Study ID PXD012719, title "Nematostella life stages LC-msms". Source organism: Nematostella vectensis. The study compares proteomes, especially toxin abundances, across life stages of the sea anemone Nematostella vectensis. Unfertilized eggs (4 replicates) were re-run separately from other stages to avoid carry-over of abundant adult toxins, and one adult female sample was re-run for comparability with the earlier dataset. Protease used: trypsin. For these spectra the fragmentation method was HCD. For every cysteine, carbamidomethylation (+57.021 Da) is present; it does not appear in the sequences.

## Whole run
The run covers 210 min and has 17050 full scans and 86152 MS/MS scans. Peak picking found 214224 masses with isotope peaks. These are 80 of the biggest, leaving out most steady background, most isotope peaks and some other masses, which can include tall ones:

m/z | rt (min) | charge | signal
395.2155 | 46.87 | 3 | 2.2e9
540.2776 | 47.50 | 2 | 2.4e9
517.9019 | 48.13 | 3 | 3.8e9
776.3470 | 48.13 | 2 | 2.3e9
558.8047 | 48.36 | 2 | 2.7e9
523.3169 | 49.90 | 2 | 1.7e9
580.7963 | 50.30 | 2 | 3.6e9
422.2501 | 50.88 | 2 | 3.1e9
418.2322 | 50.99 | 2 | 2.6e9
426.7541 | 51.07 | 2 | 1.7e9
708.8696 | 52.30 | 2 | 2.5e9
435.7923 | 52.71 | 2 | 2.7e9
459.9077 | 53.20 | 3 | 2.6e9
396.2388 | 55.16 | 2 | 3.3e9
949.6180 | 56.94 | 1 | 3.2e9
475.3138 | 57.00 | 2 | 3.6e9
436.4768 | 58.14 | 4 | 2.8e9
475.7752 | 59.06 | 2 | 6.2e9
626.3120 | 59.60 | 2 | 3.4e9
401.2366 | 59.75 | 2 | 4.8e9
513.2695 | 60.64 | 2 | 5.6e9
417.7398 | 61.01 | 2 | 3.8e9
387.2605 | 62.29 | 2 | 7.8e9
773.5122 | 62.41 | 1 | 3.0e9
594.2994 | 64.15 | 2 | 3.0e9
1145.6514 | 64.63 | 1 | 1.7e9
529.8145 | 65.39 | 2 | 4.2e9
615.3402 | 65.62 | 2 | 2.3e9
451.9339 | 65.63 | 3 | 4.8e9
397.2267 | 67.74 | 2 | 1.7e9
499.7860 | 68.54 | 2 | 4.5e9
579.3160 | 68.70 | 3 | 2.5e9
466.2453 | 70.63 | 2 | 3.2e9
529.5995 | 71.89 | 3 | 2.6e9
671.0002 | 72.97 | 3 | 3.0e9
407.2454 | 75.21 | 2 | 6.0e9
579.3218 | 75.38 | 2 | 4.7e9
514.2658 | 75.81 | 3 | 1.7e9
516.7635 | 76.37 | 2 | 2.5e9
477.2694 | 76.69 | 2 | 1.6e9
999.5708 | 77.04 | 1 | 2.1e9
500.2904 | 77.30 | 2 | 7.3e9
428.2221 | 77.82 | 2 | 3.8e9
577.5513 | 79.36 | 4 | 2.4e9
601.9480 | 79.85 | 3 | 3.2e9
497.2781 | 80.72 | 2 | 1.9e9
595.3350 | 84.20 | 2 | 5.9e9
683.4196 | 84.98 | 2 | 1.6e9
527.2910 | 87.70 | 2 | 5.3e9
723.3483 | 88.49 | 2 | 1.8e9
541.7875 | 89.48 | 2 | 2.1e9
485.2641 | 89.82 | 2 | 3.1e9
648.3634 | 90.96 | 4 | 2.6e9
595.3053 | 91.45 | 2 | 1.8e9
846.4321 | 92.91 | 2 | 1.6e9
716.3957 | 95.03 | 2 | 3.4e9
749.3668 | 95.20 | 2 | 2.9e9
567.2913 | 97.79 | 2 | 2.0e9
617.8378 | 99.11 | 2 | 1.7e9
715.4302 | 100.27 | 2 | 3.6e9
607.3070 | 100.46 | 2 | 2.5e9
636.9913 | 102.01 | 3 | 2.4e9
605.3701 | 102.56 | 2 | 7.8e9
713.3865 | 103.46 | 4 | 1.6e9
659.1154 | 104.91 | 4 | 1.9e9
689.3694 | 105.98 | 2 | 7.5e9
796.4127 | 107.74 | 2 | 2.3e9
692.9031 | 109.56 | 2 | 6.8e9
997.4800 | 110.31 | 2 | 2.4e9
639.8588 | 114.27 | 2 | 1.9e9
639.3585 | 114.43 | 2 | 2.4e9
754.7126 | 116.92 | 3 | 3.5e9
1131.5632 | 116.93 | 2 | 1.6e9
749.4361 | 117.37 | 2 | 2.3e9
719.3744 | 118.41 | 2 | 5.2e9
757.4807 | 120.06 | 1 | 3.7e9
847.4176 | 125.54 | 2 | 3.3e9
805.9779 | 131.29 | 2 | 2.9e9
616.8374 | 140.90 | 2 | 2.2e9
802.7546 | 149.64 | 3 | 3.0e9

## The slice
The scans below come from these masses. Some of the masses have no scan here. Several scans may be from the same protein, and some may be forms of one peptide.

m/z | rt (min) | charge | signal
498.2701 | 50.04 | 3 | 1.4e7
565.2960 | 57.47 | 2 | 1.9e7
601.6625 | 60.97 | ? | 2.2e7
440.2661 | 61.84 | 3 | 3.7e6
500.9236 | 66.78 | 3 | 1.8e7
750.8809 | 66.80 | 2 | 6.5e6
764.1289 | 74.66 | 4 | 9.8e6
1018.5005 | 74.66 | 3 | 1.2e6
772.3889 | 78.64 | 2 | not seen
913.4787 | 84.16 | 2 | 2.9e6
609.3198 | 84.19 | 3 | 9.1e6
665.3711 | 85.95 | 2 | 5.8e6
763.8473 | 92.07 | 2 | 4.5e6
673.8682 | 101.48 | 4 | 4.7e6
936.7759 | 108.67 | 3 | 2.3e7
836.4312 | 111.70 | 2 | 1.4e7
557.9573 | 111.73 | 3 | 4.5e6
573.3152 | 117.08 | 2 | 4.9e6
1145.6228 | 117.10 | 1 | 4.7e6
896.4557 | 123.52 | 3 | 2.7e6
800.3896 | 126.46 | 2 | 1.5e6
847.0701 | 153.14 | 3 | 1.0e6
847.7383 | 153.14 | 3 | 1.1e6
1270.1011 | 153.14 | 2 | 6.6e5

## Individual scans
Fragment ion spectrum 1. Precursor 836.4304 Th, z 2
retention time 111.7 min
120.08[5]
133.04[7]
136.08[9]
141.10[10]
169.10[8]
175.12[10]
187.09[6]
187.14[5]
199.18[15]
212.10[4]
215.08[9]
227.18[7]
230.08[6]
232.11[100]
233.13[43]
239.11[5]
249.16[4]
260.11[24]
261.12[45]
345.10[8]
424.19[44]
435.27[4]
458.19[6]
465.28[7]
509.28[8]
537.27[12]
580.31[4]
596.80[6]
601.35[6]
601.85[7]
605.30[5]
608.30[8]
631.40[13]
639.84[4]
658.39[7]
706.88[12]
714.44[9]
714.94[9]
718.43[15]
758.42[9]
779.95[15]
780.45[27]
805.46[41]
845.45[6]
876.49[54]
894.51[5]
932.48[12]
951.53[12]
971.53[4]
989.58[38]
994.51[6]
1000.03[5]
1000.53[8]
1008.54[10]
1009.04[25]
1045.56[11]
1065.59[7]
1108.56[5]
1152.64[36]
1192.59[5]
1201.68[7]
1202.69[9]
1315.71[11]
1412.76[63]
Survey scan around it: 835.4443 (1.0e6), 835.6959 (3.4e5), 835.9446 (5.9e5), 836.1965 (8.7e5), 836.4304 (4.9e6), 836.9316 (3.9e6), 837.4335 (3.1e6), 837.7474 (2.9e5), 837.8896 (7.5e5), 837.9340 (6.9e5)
Ranking:
  CVPYYLASSPVLFR (confidence 99%)
Annotated peaks:
  175.12 y1+
  435.27 y3+
  631.40 y5+
  718.43 y6+
  805.46 y7+
  876.49 y8+
  989.58 y9+
  1152.64 y10+
  1315.71 y11+
  1412.76 y12+
  706.88 y12++
  260.11 b2+
  133.04 a1+
  232.11 a2+
  233.13 int(PY-CO)
  261.12 int(PY)
  424.19 int(PYY)
  537.27 int(PYYL)
  608.30 int(PYYLA)
  120.08 F immonium
  136.08 Y immonium

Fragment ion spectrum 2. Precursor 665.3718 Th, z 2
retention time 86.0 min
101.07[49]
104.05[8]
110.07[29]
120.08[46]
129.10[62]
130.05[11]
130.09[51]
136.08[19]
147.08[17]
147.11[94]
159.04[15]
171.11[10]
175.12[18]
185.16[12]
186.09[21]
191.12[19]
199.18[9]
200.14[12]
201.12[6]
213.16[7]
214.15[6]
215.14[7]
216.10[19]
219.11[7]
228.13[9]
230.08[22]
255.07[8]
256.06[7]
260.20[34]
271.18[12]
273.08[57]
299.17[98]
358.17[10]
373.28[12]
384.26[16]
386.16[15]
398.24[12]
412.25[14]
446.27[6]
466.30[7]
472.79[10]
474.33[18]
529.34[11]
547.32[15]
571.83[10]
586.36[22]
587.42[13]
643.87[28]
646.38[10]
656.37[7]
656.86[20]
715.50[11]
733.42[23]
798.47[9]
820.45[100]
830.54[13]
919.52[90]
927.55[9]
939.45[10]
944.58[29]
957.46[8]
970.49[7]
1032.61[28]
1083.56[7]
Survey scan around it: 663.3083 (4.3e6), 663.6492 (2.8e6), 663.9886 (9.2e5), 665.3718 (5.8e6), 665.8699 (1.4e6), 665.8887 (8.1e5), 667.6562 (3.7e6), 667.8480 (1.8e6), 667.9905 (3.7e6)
Ranking:
  [+43.0058]-DNLNDKLTLIK (confidence 85%)
Annotated peaks:
  147.11 y1+
  260.20 y2+
  373.28 y3+
  474.33 y4+
  715.50 y6+
  830.54 y7+
  944.58 y8+
  472.79 y8++
  529.34 y9++
  586.36 y10++
  159.04 b1+
  273.08 b2+
  386.16 b3+
  957.46 b8+
  129.10 y1-H2O+
  130.09 y1-NH3+
  927.55 y8-NH3+
  255.07 b2-H2O+
  256.06 b2-NH3+
  939.45 b8-H2O+
  358.17 a3+
  656.37 precursor-H2O++
  656.86 precursor-NH3++

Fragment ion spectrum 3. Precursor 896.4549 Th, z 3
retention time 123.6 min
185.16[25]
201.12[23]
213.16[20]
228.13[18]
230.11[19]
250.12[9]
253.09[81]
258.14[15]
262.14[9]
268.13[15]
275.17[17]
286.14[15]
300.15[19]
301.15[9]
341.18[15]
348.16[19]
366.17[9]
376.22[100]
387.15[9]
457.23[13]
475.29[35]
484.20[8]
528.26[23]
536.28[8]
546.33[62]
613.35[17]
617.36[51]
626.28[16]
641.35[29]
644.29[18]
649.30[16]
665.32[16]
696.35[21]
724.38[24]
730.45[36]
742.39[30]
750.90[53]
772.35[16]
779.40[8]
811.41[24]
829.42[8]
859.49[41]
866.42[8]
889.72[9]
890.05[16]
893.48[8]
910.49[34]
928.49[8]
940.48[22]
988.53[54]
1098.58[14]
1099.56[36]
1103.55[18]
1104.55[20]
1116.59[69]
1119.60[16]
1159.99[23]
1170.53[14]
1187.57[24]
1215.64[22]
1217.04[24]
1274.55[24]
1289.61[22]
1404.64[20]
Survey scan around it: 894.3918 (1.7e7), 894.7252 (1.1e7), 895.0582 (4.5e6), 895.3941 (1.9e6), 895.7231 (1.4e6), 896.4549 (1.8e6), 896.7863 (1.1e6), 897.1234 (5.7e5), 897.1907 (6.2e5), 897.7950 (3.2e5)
Ranking:
  VLEDALTSVSGDPSTVQEELAAVTQK (confidence 99%)
Annotated peaks:
  275.17 y2+
  376.22 y3+
  475.29 y4+
  546.33 y5+
  617.36 y6+
  730.45 y7+
  859.49 y8+
  988.53 y9+
  1116.59 y10+
  1215.64 y11+
  750.90 y14++
  213.16 b2+
  457.23 b4+
  528.26 b5+
  641.35 b6+
  742.39 b7+
  829.42 b8+
  928.49 b9+
  1187.57 b12+
  258.14 y2-NH3+
  1098.58 y10-H2O+
  1099.56 y10-NH3+
  724.38 b7-H2O+
  811.41 b8-H2O+
  910.49 b9-H2O+
  185.16 a2+
  201.12 int(TV)
  228.13 int(VQ)
  230.11 int(TQ)
  268.13 int(PST-H2O)
  286.14 int(PST)
  300.15 int(DAL)
  387.15 int(QEE)

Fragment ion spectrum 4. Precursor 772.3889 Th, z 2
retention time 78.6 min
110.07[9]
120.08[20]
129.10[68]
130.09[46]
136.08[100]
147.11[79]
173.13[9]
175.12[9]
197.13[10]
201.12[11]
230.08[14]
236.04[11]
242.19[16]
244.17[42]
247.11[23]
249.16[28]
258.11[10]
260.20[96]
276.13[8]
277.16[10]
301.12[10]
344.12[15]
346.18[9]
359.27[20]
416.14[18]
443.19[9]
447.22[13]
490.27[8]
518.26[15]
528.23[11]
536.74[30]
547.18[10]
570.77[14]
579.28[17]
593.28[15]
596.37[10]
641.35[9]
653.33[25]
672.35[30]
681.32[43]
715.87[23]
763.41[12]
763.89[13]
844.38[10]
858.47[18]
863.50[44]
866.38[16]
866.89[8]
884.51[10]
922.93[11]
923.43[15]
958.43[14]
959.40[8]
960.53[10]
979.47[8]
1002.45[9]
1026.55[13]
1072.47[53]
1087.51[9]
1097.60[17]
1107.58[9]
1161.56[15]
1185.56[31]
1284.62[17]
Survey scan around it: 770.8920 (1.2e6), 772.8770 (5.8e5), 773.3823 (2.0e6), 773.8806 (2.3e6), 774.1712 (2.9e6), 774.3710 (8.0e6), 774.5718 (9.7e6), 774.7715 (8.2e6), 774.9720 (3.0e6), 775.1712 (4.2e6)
Ranking:
  [+43.0058]-DAADMICKPGVVPK (confidence 80%)
Annotated peaks:
  147.11 y1+
  244.17 y2+
  596.37 y6+
  884.51 y8+
  230.08 b2+
  301.12 b3+
  416.14 b4+
  547.18 b5+
  129.10 y1-H2O+
  130.09 y1-NH3+

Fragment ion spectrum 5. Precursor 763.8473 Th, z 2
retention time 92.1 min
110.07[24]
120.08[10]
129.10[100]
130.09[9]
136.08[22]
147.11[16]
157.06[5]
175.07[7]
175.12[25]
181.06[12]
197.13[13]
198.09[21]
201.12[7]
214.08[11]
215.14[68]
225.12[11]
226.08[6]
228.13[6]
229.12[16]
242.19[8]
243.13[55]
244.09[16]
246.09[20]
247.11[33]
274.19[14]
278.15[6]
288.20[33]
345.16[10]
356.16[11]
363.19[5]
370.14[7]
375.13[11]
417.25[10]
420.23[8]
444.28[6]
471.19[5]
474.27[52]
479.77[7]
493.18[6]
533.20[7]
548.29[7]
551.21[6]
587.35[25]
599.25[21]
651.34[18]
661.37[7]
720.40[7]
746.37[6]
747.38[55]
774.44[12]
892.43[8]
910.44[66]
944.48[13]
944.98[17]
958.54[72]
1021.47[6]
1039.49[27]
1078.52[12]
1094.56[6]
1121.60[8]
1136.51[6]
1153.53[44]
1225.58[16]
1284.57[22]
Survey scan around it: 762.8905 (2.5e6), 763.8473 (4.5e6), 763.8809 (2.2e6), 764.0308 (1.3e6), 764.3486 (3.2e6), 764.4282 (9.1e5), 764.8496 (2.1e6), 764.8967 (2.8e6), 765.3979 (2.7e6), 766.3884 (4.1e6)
Ranking:
  ELMNEYCIGELR (confidence 90%)
Annotated peaks:
  175.12 y1+
  288.20 y2+
  417.25 y3+
  474.27 y4+
  587.35 y5+
  747.38 y6+
  910.44 y7+
  1039.49 y8+
  1153.53 y9+
  1284.57 y10+
  243.13 b2+
  892.43 y7-H2O+
  1021.47 y8-H2O+
  1136.51 y9-NH3+
  225.12 b2-H2O+
  356.16 b3-H2O+
  471.19 b4-NH3+
  599.25 b5-H2O+
  215.14 a2+
  226.08 int(NE-H2O)
  244.09 int(NE)
  246.09 int(MN)
  375.13 int(MNE)
  136.08 Y immonium
Further peaks fit a co-eluting peptide: SSGSSYPSLLQCLK, charge 2, m/z 763.88; its peaks: y1+ 147.11, b2+ 175.07, y3+ 420.23, y5+ 661.37, y8+ 958.54, y9+ 1121.60

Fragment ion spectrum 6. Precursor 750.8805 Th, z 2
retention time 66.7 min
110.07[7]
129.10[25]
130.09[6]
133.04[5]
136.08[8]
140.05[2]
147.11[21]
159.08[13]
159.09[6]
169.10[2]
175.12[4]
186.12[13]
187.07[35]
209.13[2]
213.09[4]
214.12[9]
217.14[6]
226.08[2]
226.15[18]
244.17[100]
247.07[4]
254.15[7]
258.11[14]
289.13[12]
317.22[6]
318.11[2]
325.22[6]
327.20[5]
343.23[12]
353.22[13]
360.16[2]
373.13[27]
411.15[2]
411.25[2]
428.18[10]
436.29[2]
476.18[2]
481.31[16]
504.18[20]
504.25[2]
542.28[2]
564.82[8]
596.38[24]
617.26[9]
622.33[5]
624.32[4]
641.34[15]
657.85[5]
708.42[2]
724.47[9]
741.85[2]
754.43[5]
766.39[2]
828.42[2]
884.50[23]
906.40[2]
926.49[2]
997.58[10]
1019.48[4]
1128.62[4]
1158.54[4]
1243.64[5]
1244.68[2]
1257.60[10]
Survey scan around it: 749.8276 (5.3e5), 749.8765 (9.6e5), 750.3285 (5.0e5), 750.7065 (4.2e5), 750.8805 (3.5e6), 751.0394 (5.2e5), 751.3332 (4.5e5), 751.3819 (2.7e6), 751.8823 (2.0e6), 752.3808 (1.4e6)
Ranking:
  DAADMICKPGVVPK (confidence 99%)
Annotated peaks:
  147.11 y1+
  244.17 y2+
  343.23 y3+
  596.38 y6+
  724.47 y7+
  884.50 y8+
  997.58 y9+
  1128.62 y10+
  564.82 y10++
  1243.64 y11+
  622.33 y11++
  657.85 y12++
  187.07 b2+
  258.11 b3+
  373.13 b4+
  504.18 b5+
  617.26 b6+
  1158.54 b11+
  1257.60 b12+
  129.10 y1-H2O+
  130.09 y1-NH3+
  226.15 y2-H2O+
  325.22 y3-H2O+
  159.08 a2+
  476.18 a5+
  247.07 int(DM)
  254.15 int(PGV)
  289.13 int(CK)
  318.11 int(ADM)
  353.22 int(PGVV)
  360.16 int(DMI)
  133.04 C(cam) immonium

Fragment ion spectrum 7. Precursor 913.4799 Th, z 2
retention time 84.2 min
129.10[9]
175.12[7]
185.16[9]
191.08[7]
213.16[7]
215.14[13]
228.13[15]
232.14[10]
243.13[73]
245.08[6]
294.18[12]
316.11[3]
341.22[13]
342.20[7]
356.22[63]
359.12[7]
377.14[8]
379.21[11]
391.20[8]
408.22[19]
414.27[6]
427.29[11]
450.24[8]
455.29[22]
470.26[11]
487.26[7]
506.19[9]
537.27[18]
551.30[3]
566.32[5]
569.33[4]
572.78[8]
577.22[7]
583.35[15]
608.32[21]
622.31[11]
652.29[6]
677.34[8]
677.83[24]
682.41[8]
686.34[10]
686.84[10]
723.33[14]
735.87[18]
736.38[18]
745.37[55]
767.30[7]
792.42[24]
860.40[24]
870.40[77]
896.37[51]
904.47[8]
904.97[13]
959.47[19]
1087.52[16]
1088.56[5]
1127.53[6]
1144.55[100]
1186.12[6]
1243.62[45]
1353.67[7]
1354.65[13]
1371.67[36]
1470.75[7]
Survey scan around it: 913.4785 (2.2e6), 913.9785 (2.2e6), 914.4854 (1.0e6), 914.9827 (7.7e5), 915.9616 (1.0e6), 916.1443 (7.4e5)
Ranking:
  LELVQVGQVDHGTAFGR (confidence 99%)
Annotated peaks:
  175.12 y1+
  232.14 y2+
  379.21 y3+
  450.24 y4+
  608.32 y6+
  745.37 y7+
  860.40 y8+
  959.47 y9+
  1087.52 y10+
  1144.55 y11+
  572.78 y11++
  1243.62 y12+
  622.31 y12++
  1371.67 y13+
  686.34 y13++
  1470.75 y14+
  735.87 y14++
  792.42 y15++
  243.13 b2+
  356.22 b3+
  455.29 b4+
  583.35 b5+
  682.41 b6+
  1127.53 y11-NH3+
  1353.67 y13-H2O+
  1354.65 y13-NH3+
  677.34 y13-H2O++
  677.83 y13-NH3++
  566.32 b5-NH3+
  215.14 a2+
  427.29 a4+
  904.47 precursor-H2O++
  904.97 precursor-NH3++
  185.16 int(LV-CO)
  213.16 int(LV)
  228.13 int(VQ)
  341.22 int(LVQ)
  342.20 int(ELV)
  470.26 int(ELVQ)
  686.84 y13++ 13C
  736.38 y14++ 13C

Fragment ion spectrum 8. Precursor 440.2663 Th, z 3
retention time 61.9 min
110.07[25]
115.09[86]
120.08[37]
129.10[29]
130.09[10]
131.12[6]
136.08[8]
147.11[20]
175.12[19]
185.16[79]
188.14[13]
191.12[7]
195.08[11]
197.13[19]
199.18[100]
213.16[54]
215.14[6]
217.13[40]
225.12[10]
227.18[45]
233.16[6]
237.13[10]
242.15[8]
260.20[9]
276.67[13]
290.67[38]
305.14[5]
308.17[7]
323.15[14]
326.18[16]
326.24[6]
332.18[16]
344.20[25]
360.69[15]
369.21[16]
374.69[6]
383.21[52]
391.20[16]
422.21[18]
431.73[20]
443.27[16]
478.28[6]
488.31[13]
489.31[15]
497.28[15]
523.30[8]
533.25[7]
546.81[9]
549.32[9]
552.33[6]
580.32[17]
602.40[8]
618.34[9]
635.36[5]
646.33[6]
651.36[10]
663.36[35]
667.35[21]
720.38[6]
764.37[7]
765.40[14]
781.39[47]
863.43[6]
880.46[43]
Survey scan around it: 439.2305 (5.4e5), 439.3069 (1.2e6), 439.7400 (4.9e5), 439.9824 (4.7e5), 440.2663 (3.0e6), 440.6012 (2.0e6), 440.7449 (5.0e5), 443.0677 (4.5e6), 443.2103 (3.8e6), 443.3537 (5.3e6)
Ranking:
  LLVIVNGSYGKR (confidence 98%)
Annotated peaks:
  175.12 y1+
  523.30 y4+
  667.35 y6+
  781.39 y7+
  391.20 y7++
  880.46 y8+
  497.28 y9++
  546.81 y10++
  227.18 b2+
  326.24 b3+
  764.37 y7-NH3+
  863.43 y8-NH3+
  431.73 y8-H2O++
  199.18 a2+
  136.08 Y immonium

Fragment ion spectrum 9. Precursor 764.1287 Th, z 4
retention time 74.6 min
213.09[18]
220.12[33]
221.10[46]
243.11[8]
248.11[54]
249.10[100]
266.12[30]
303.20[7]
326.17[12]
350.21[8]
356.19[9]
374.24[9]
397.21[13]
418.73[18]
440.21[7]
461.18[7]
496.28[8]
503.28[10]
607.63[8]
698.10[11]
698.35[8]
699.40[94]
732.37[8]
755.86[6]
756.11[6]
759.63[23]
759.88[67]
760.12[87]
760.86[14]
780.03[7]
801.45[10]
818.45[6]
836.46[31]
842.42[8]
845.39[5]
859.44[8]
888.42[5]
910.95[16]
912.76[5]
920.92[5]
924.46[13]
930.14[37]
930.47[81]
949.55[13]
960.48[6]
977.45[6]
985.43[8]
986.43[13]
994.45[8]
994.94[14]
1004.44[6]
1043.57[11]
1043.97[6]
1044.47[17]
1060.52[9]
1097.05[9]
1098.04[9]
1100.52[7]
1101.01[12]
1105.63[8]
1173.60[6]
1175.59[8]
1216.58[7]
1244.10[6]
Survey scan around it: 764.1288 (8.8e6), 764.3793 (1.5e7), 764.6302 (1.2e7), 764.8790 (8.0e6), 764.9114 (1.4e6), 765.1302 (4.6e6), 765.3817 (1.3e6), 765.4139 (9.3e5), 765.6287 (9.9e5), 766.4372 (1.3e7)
Ranking:
  QHPDLNGVCIVHCETSTGVIHPVEAVGK (confidence 90%)
Annotated peaks:
  303.20 y3+
  374.24 y4+
  503.28 y5+
  699.40 y7+
  350.21 y7++
  836.46 y8+
  418.73 y8++
  949.55 y9+
  1105.63 y11+
  842.42 y16++
  910.95 y17++
  607.63 y17+++
  960.48 y18++
  1097.05 y20++
  859.44 y24+++
  930.14 y26+++
  266.12 b2+
  818.45 y8-H2O+
  248.11 b2-H2O+
  249.10 b2-NH3+
  461.18 b4-NH3+
  1004.44 b9-NH3+
  1216.58 b11-NH3+
  994.45 b18-H2O++
  994.94 b18-NH3++
  1043.97 b19-H2O++
  1044.47 b19-NH3++
  1100.52 b20-H2O++
  1101.01 b20-NH3++
  759.63 precursor-H2O++++
  759.88 precursor-NH3++++
  213.09 int(PD)
  326.17 int(PDL)
  397.21 int(PVEA)
  440.21 int(PDLN)
  496.28 int(PVEAV)
  760.12 precursor-NH3++++ 13C
  930.47 y26+++ 13C

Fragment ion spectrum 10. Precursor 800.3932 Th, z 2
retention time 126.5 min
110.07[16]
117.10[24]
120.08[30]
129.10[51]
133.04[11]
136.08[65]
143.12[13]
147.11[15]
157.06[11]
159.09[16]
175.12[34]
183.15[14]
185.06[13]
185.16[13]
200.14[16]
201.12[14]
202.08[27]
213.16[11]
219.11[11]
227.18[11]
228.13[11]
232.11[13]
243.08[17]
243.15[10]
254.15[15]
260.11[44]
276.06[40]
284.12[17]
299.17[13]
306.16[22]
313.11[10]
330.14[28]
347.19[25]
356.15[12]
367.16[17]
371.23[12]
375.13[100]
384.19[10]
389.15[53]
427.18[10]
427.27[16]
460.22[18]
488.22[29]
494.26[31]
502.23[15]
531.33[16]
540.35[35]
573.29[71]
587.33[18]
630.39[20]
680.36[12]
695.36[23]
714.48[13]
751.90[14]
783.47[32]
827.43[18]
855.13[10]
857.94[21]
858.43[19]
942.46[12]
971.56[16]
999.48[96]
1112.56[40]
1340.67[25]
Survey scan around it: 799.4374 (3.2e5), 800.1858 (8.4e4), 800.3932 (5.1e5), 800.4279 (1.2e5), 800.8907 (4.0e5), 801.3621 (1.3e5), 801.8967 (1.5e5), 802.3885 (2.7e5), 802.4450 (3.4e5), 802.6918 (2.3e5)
Ranking:
  VCDLLGDFSVFAEK (confidence 99%)
Annotated peaks:
  147.11 y1+
  347.19 y3+
  494.26 y4+
  680.36 y6+
  827.43 y7+
  942.46 y8+
  999.48 y9+
  1112.56 y10+
  1340.67 y12+
  260.11 b2+
  375.13 b3+
  488.22 b4+
  129.10 y1-H2O+
  232.11 a2+
  460.22 a4+
  389.15 int(CDL)
  502.23 int(CDLL)
  120.08 F immonium
  133.04 C(cam) immonium

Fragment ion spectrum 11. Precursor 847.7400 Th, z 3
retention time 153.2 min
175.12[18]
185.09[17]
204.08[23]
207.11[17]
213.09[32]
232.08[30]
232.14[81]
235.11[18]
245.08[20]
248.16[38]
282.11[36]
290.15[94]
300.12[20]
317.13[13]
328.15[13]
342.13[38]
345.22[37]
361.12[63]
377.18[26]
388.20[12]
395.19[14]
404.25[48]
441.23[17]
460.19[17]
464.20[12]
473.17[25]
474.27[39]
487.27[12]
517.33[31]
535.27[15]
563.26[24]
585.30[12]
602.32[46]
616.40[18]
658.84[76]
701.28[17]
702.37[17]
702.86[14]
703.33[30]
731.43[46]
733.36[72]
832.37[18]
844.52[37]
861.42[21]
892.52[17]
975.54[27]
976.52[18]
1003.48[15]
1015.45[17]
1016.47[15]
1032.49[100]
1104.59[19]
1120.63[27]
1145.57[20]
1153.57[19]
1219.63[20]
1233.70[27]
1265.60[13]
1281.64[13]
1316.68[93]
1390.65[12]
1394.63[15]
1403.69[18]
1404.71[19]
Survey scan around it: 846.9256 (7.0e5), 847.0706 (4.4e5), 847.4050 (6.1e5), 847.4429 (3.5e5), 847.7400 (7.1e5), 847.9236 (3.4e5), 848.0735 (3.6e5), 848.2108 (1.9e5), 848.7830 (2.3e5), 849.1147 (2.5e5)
Ranking:
  VGMGAFPTELFDELGNQMQEIGR via the M+2 peak (confidence 99%)
Annotated peaks:
  175.12 y1+
  232.14 y2+
  345.22 y3+
  474.27 y4+
  602.32 y5+
  733.36 y6+
  861.42 y7+
  1032.49 y9+
  1145.57 y10+
  563.26 b6+
  1394.63 b13+
  585.30 y5-NH3+
  535.27 a6+
  317.13 int(GMGA)
  328.15 int(PTE)
  441.23 int(PTEL)
  703.33 int(PTELFD)

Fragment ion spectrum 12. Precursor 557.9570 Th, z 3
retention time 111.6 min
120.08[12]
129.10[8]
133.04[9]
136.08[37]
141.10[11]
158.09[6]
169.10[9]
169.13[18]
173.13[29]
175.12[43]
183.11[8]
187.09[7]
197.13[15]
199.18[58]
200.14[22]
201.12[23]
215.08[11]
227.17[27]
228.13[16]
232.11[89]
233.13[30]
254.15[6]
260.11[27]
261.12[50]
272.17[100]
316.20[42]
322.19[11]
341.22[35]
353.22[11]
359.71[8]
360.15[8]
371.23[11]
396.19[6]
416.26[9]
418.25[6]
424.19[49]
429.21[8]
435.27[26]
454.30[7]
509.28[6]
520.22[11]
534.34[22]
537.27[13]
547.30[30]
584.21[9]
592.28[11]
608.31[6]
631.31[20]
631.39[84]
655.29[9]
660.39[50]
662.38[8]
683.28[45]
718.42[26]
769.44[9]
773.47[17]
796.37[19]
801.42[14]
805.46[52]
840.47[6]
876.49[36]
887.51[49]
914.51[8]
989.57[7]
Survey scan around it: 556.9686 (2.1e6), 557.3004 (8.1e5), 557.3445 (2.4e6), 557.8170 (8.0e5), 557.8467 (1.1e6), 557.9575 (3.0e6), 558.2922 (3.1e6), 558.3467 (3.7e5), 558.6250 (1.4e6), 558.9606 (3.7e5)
The same neutral mass as scan 1, at another charge and at about the same time. The peaks in common include scan 1's b2+, y1+, y3+, y5+, y6+, y7+, y8+ and y9+.
Ranking:
  CVPYYLASSPVLFR (confidence 99%)
Annotated peaks:
  175.12 y1+
  322.19 y2+
  435.27 y3+
  534.34 y4+
  631.39 y5+
  316.20 y5++
  718.42 y6+
  359.71 y6++
  805.46 y7+
  876.49 y8+
  989.57 y9+
  260.11 b2+
  520.22 b4+
  683.28 b5+
  796.37 b6+
  158.09 y1-NH3+
  418.25 y3-NH3+
  133.04 a1+
  232.11 a2+
  655.29 a5+
  169.13 int(VP-CO)
  197.13 int(VP)
  233.13 int(PY-CO)
  261.12 int(PY)
  424.19 int(PYY)
  537.27 int(PYYL)
  608.31 int(PYYLA)
  120.08 F immonium
  136.08 Y immonium

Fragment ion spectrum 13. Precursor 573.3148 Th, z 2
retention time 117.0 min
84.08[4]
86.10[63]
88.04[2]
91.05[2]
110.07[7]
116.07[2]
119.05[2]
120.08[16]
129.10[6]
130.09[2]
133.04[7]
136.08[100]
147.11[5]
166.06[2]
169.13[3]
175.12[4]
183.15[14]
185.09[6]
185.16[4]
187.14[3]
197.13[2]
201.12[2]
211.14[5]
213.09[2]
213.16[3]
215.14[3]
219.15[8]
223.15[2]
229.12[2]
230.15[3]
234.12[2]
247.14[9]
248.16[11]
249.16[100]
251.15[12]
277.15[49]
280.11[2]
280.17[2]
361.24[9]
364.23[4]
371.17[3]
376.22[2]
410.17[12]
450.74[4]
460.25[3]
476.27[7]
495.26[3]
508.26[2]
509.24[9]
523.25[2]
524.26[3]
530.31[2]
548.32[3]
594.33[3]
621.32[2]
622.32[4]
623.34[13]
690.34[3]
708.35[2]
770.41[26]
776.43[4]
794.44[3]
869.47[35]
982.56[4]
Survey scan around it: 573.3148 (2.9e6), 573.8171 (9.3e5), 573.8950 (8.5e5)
Ranking:
  YLVFFDITK (confidence 99%)
Annotated peaks:
  147.11 y1+
  248.16 y2+
  361.24 y3+
  476.27 y4+
  623.34 y5+
  770.41 y6+
  869.47 y7+
  982.56 y8+
  277.15 b2+
  376.22 b3+
  129.10 y1-H2O+
  130.09 y1-NH3+
  230.15 y2-H2O+
  249.16 a2+
  185.16 int(LV-CO)
  187.14 int(IT-CO)
  197.13 int(IT-H2O)
  201.12 int(DI-CO)
  213.16 int(LV)
  215.14 int(IT)
  219.15 int(VF-CO)
  229.12 int(DI)
  247.14 int(VF)
  410.17 int(FFD)
  509.24 int(VFFD)
  523.25 int(FFDI)
  84.08 K-NH3 immonium
  86.10 L/I immonium
  88.04 D immonium
  120.08 F immonium
  136.08 Y immonium

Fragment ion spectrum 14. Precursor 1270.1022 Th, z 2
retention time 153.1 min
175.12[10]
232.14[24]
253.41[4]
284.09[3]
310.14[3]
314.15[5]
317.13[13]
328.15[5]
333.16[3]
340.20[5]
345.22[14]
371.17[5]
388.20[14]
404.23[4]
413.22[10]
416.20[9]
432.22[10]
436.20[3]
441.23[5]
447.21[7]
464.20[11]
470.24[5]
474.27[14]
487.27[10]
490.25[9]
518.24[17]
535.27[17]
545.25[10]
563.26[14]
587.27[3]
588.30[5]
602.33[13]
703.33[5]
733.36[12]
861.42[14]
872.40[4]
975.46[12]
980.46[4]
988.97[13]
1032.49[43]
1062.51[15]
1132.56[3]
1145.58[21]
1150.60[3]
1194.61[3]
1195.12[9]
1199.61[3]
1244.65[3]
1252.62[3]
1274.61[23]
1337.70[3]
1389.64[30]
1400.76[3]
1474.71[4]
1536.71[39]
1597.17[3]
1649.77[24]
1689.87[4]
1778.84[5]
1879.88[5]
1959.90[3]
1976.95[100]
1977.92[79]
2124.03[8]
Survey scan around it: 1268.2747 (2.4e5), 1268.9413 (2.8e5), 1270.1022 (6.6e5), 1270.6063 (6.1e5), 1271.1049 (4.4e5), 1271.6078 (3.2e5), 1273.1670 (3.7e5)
Ranking:
  VGMGAFPTELFDELGNQMQEIGR (confidence 99%)
Annotated peaks:
  175.12 y1+
  232.14 y2+
  345.22 y3+
  474.27 y4+
  602.33 y5+
  733.36 y6+
  861.42 y7+
  975.46 y8+
  1032.49 y9+
  1145.58 y10+
  1274.61 y11+
  1389.64 y12+
  1536.71 y13+
  1778.84 y15+
  1879.88 y16+
  1976.95 y17+
  988.97 y17++
  1062.51 y18++
  416.20 b5+
  563.26 b6+
  1959.90 y17-NH3+
  980.46 y17-NH3++
  545.25 b6-H2O+
  872.40 b9-H2O+
  1132.56 b11-H2O+
  388.20 a5+
  535.27 a6+
  310.14 int(PTE-H2O)
  317.13 int(GMGA)
  328.15 int(PTE)
  441.23 int(PTEL)
  588.30 int(PTELF)
  703.33 int(PTELFD)

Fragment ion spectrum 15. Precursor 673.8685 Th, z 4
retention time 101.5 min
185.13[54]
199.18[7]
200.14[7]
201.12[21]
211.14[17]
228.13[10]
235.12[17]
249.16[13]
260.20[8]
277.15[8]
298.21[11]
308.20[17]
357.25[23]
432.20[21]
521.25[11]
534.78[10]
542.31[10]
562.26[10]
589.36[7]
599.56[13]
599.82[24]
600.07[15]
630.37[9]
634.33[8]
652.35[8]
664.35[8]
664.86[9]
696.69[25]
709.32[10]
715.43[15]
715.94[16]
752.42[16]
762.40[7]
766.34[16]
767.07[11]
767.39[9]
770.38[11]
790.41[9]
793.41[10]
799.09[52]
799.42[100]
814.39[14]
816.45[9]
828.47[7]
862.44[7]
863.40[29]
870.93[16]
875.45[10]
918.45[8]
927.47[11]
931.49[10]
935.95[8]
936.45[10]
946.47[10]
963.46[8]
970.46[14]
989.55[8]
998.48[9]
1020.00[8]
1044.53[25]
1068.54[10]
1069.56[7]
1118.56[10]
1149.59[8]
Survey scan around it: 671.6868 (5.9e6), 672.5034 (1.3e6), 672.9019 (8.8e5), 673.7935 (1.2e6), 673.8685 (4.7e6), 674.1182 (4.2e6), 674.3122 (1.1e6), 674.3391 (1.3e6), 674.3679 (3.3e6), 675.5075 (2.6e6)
Ranking:
  AILPPIPHIITSNQEHDSVCLPLK (confidence 99%)
Annotated peaks:
  260.20 y2+
  357.25 y3+
  630.37 y5+
  816.45 y7+
  931.49 y8+
  1068.54 y9+
  534.78 y9++
  814.39 y14++
  870.93 y15++
  927.47 y16++
  1044.53 y18++
  696.69 y18+++
  1149.59 y20++
  799.09 y21+++
  599.56 y21++++
  185.13 b2+
  298.21 b3+
  308.20 int(LPP)
  542.31 int(PPIPH)
  599.82 y21++++ 13C
  600.07 y21++++ 13C2
  799.42 y21+++ 13C

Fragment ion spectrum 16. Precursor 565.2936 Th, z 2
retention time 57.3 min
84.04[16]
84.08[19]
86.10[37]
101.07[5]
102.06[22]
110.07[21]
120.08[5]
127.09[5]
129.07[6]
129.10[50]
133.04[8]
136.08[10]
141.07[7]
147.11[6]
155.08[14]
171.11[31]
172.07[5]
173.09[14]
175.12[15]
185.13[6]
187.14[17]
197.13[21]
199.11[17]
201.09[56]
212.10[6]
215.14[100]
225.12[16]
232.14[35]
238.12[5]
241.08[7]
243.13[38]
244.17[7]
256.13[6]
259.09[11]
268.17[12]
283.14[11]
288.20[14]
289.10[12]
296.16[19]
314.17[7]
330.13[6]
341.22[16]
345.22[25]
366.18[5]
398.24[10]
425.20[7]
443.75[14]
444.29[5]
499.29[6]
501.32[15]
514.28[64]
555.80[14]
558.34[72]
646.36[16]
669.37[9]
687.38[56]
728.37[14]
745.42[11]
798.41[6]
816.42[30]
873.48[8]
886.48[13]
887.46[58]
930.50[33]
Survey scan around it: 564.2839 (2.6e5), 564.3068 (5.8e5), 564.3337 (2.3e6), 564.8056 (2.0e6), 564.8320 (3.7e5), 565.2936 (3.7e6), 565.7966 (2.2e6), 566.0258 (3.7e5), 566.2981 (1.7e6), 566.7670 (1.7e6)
Ranking:
  ELAEEGGVIGR (confidence 99%)
Annotated peaks:
  175.12 y1+
  232.14 y2+
  345.22 y3+
  444.29 y4+
  501.32 y5+
  558.34 y6+
  687.38 y7+
  816.42 y8+
  887.46 y9+
  243.13 b2+
  314.17 b3+
  669.37 y7-H2O+
  798.41 y8-H2O+
  225.12 b2-H2O+
  296.16 b3-H2O+
  425.20 b4-H2O+
  102.06 a1+
  215.14 a2+
  171.11 int(IG)
  173.09 int(AE-CO)
  185.13 int(LA)
  201.09 int(AE)
  241.08 int(EE-H2O)
  259.09 int(EE)
  330.13 int(AEE)
  84.04 E-H2O immonium
  86.10 L/I immonium

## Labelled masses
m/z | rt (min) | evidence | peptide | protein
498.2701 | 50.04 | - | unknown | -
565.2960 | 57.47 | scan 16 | ELAEEGGVIGR | Alanine--glyoxylate aminotransferase (A7SHM7)
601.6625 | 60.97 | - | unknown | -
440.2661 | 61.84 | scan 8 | LLVIVNGSYGKR | Alanine--glyoxylate aminotransferase (A7SHM7)
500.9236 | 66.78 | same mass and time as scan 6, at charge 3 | DAADMICKPGVVPK | Choline transporter-like protein (A7RWE1)
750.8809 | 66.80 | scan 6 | DAADMICKPGVVPK | Choline transporter-like protein (A7RWE1)
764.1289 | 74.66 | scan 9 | QHPDLNGVCIVHCETSTGVIHPVEAVGK | Alanine--glyoxylate aminotransferase (A7SHM7)
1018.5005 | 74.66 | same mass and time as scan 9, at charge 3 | QHPDLNGVCIVHCETSTGVIHPVEAVGK | Alanine--glyoxylate aminotransferase (A7SHM7)
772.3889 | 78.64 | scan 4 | [+43.0058]-DAADMICKPGVVPK (uncertain) | Choline transporter-like protein (A7RWE1), if the peptide is right
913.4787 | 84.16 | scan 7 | LELVQVGQVDHGTAFGR | VOC domain-containing protein (A7RM33)
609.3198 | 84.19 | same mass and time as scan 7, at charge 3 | LELVQVGQVDHGTAFGR | VOC domain-containing protein (A7RM33)
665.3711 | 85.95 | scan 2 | [+43.0058]-DNLNDKLTLIK | Choline transporter-like protein (A7RWE1)
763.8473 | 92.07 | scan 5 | ELMNEYCIGELR | Cytochrome b5 (A7S6Y9)
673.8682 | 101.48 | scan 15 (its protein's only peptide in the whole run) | AILPPIPHIITSNQEHDSVCLPLK | Selenocysteine lyase (A7T075) (rests on one peptide)
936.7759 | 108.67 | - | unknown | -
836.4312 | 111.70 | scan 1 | CVPYYLASSPVLFR | Choline transporter-like protein (A7RWE1)
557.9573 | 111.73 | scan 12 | CVPYYLASSPVLFR | Choline transporter-like protein (A7RWE1)
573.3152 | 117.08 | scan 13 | YLVFFDITK | Choline transporter-like protein (A7RWE1)
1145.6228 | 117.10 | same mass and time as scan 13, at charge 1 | YLVFFDITK | Choline transporter-like protein (A7RWE1)
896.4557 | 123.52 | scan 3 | VLEDALTSVSGDPSTVQEELAAVTQK | Uncharacterized protein (A7T2A8)
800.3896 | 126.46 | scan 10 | VCDLLGDFSVFAEK | Adenylosuccinate synthetase (A7SV96)
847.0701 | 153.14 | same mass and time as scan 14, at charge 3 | VGMGAFPTELFDELGNQMQEIGR | Adenylosuccinate synthetase (A7SV96)
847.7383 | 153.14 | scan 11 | VGMGAFPTELFDELGNQMQEIGR via the M+2 peak | Adenylosuccinate synthetase (A7SV96)
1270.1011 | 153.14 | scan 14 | VGMGAFPTELFDELGNQMQEIGR | Adenylosuccinate synthetase (A7SV96)

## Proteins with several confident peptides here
- Scans 1, 2, 6, 12 and 13: 4 peptides of Choline transporter-like protein (NEMVEDRAFT_v1g241158, A7RWE1). These scans cover residues 80-88, 123-147 and 151-164 of its 651 residues. Scan 4 may belong here too.
- Scans 8, 9 and 16: 3 peptides of Alanine--glyoxylate aminotransferase (NEMVEDRAFT_v1g170730, A7SHM7). These scans cover residues 131-142, 176-203 and 306-316 of its 423 residues.
- Scans 10, 11 and 14: 2 peptides of Adenylosuccinate synthetase (NEMVEDRAFT_v1g247608, A7SV96). These scans cover residues 166-179 and 289-311 of its 441 residues.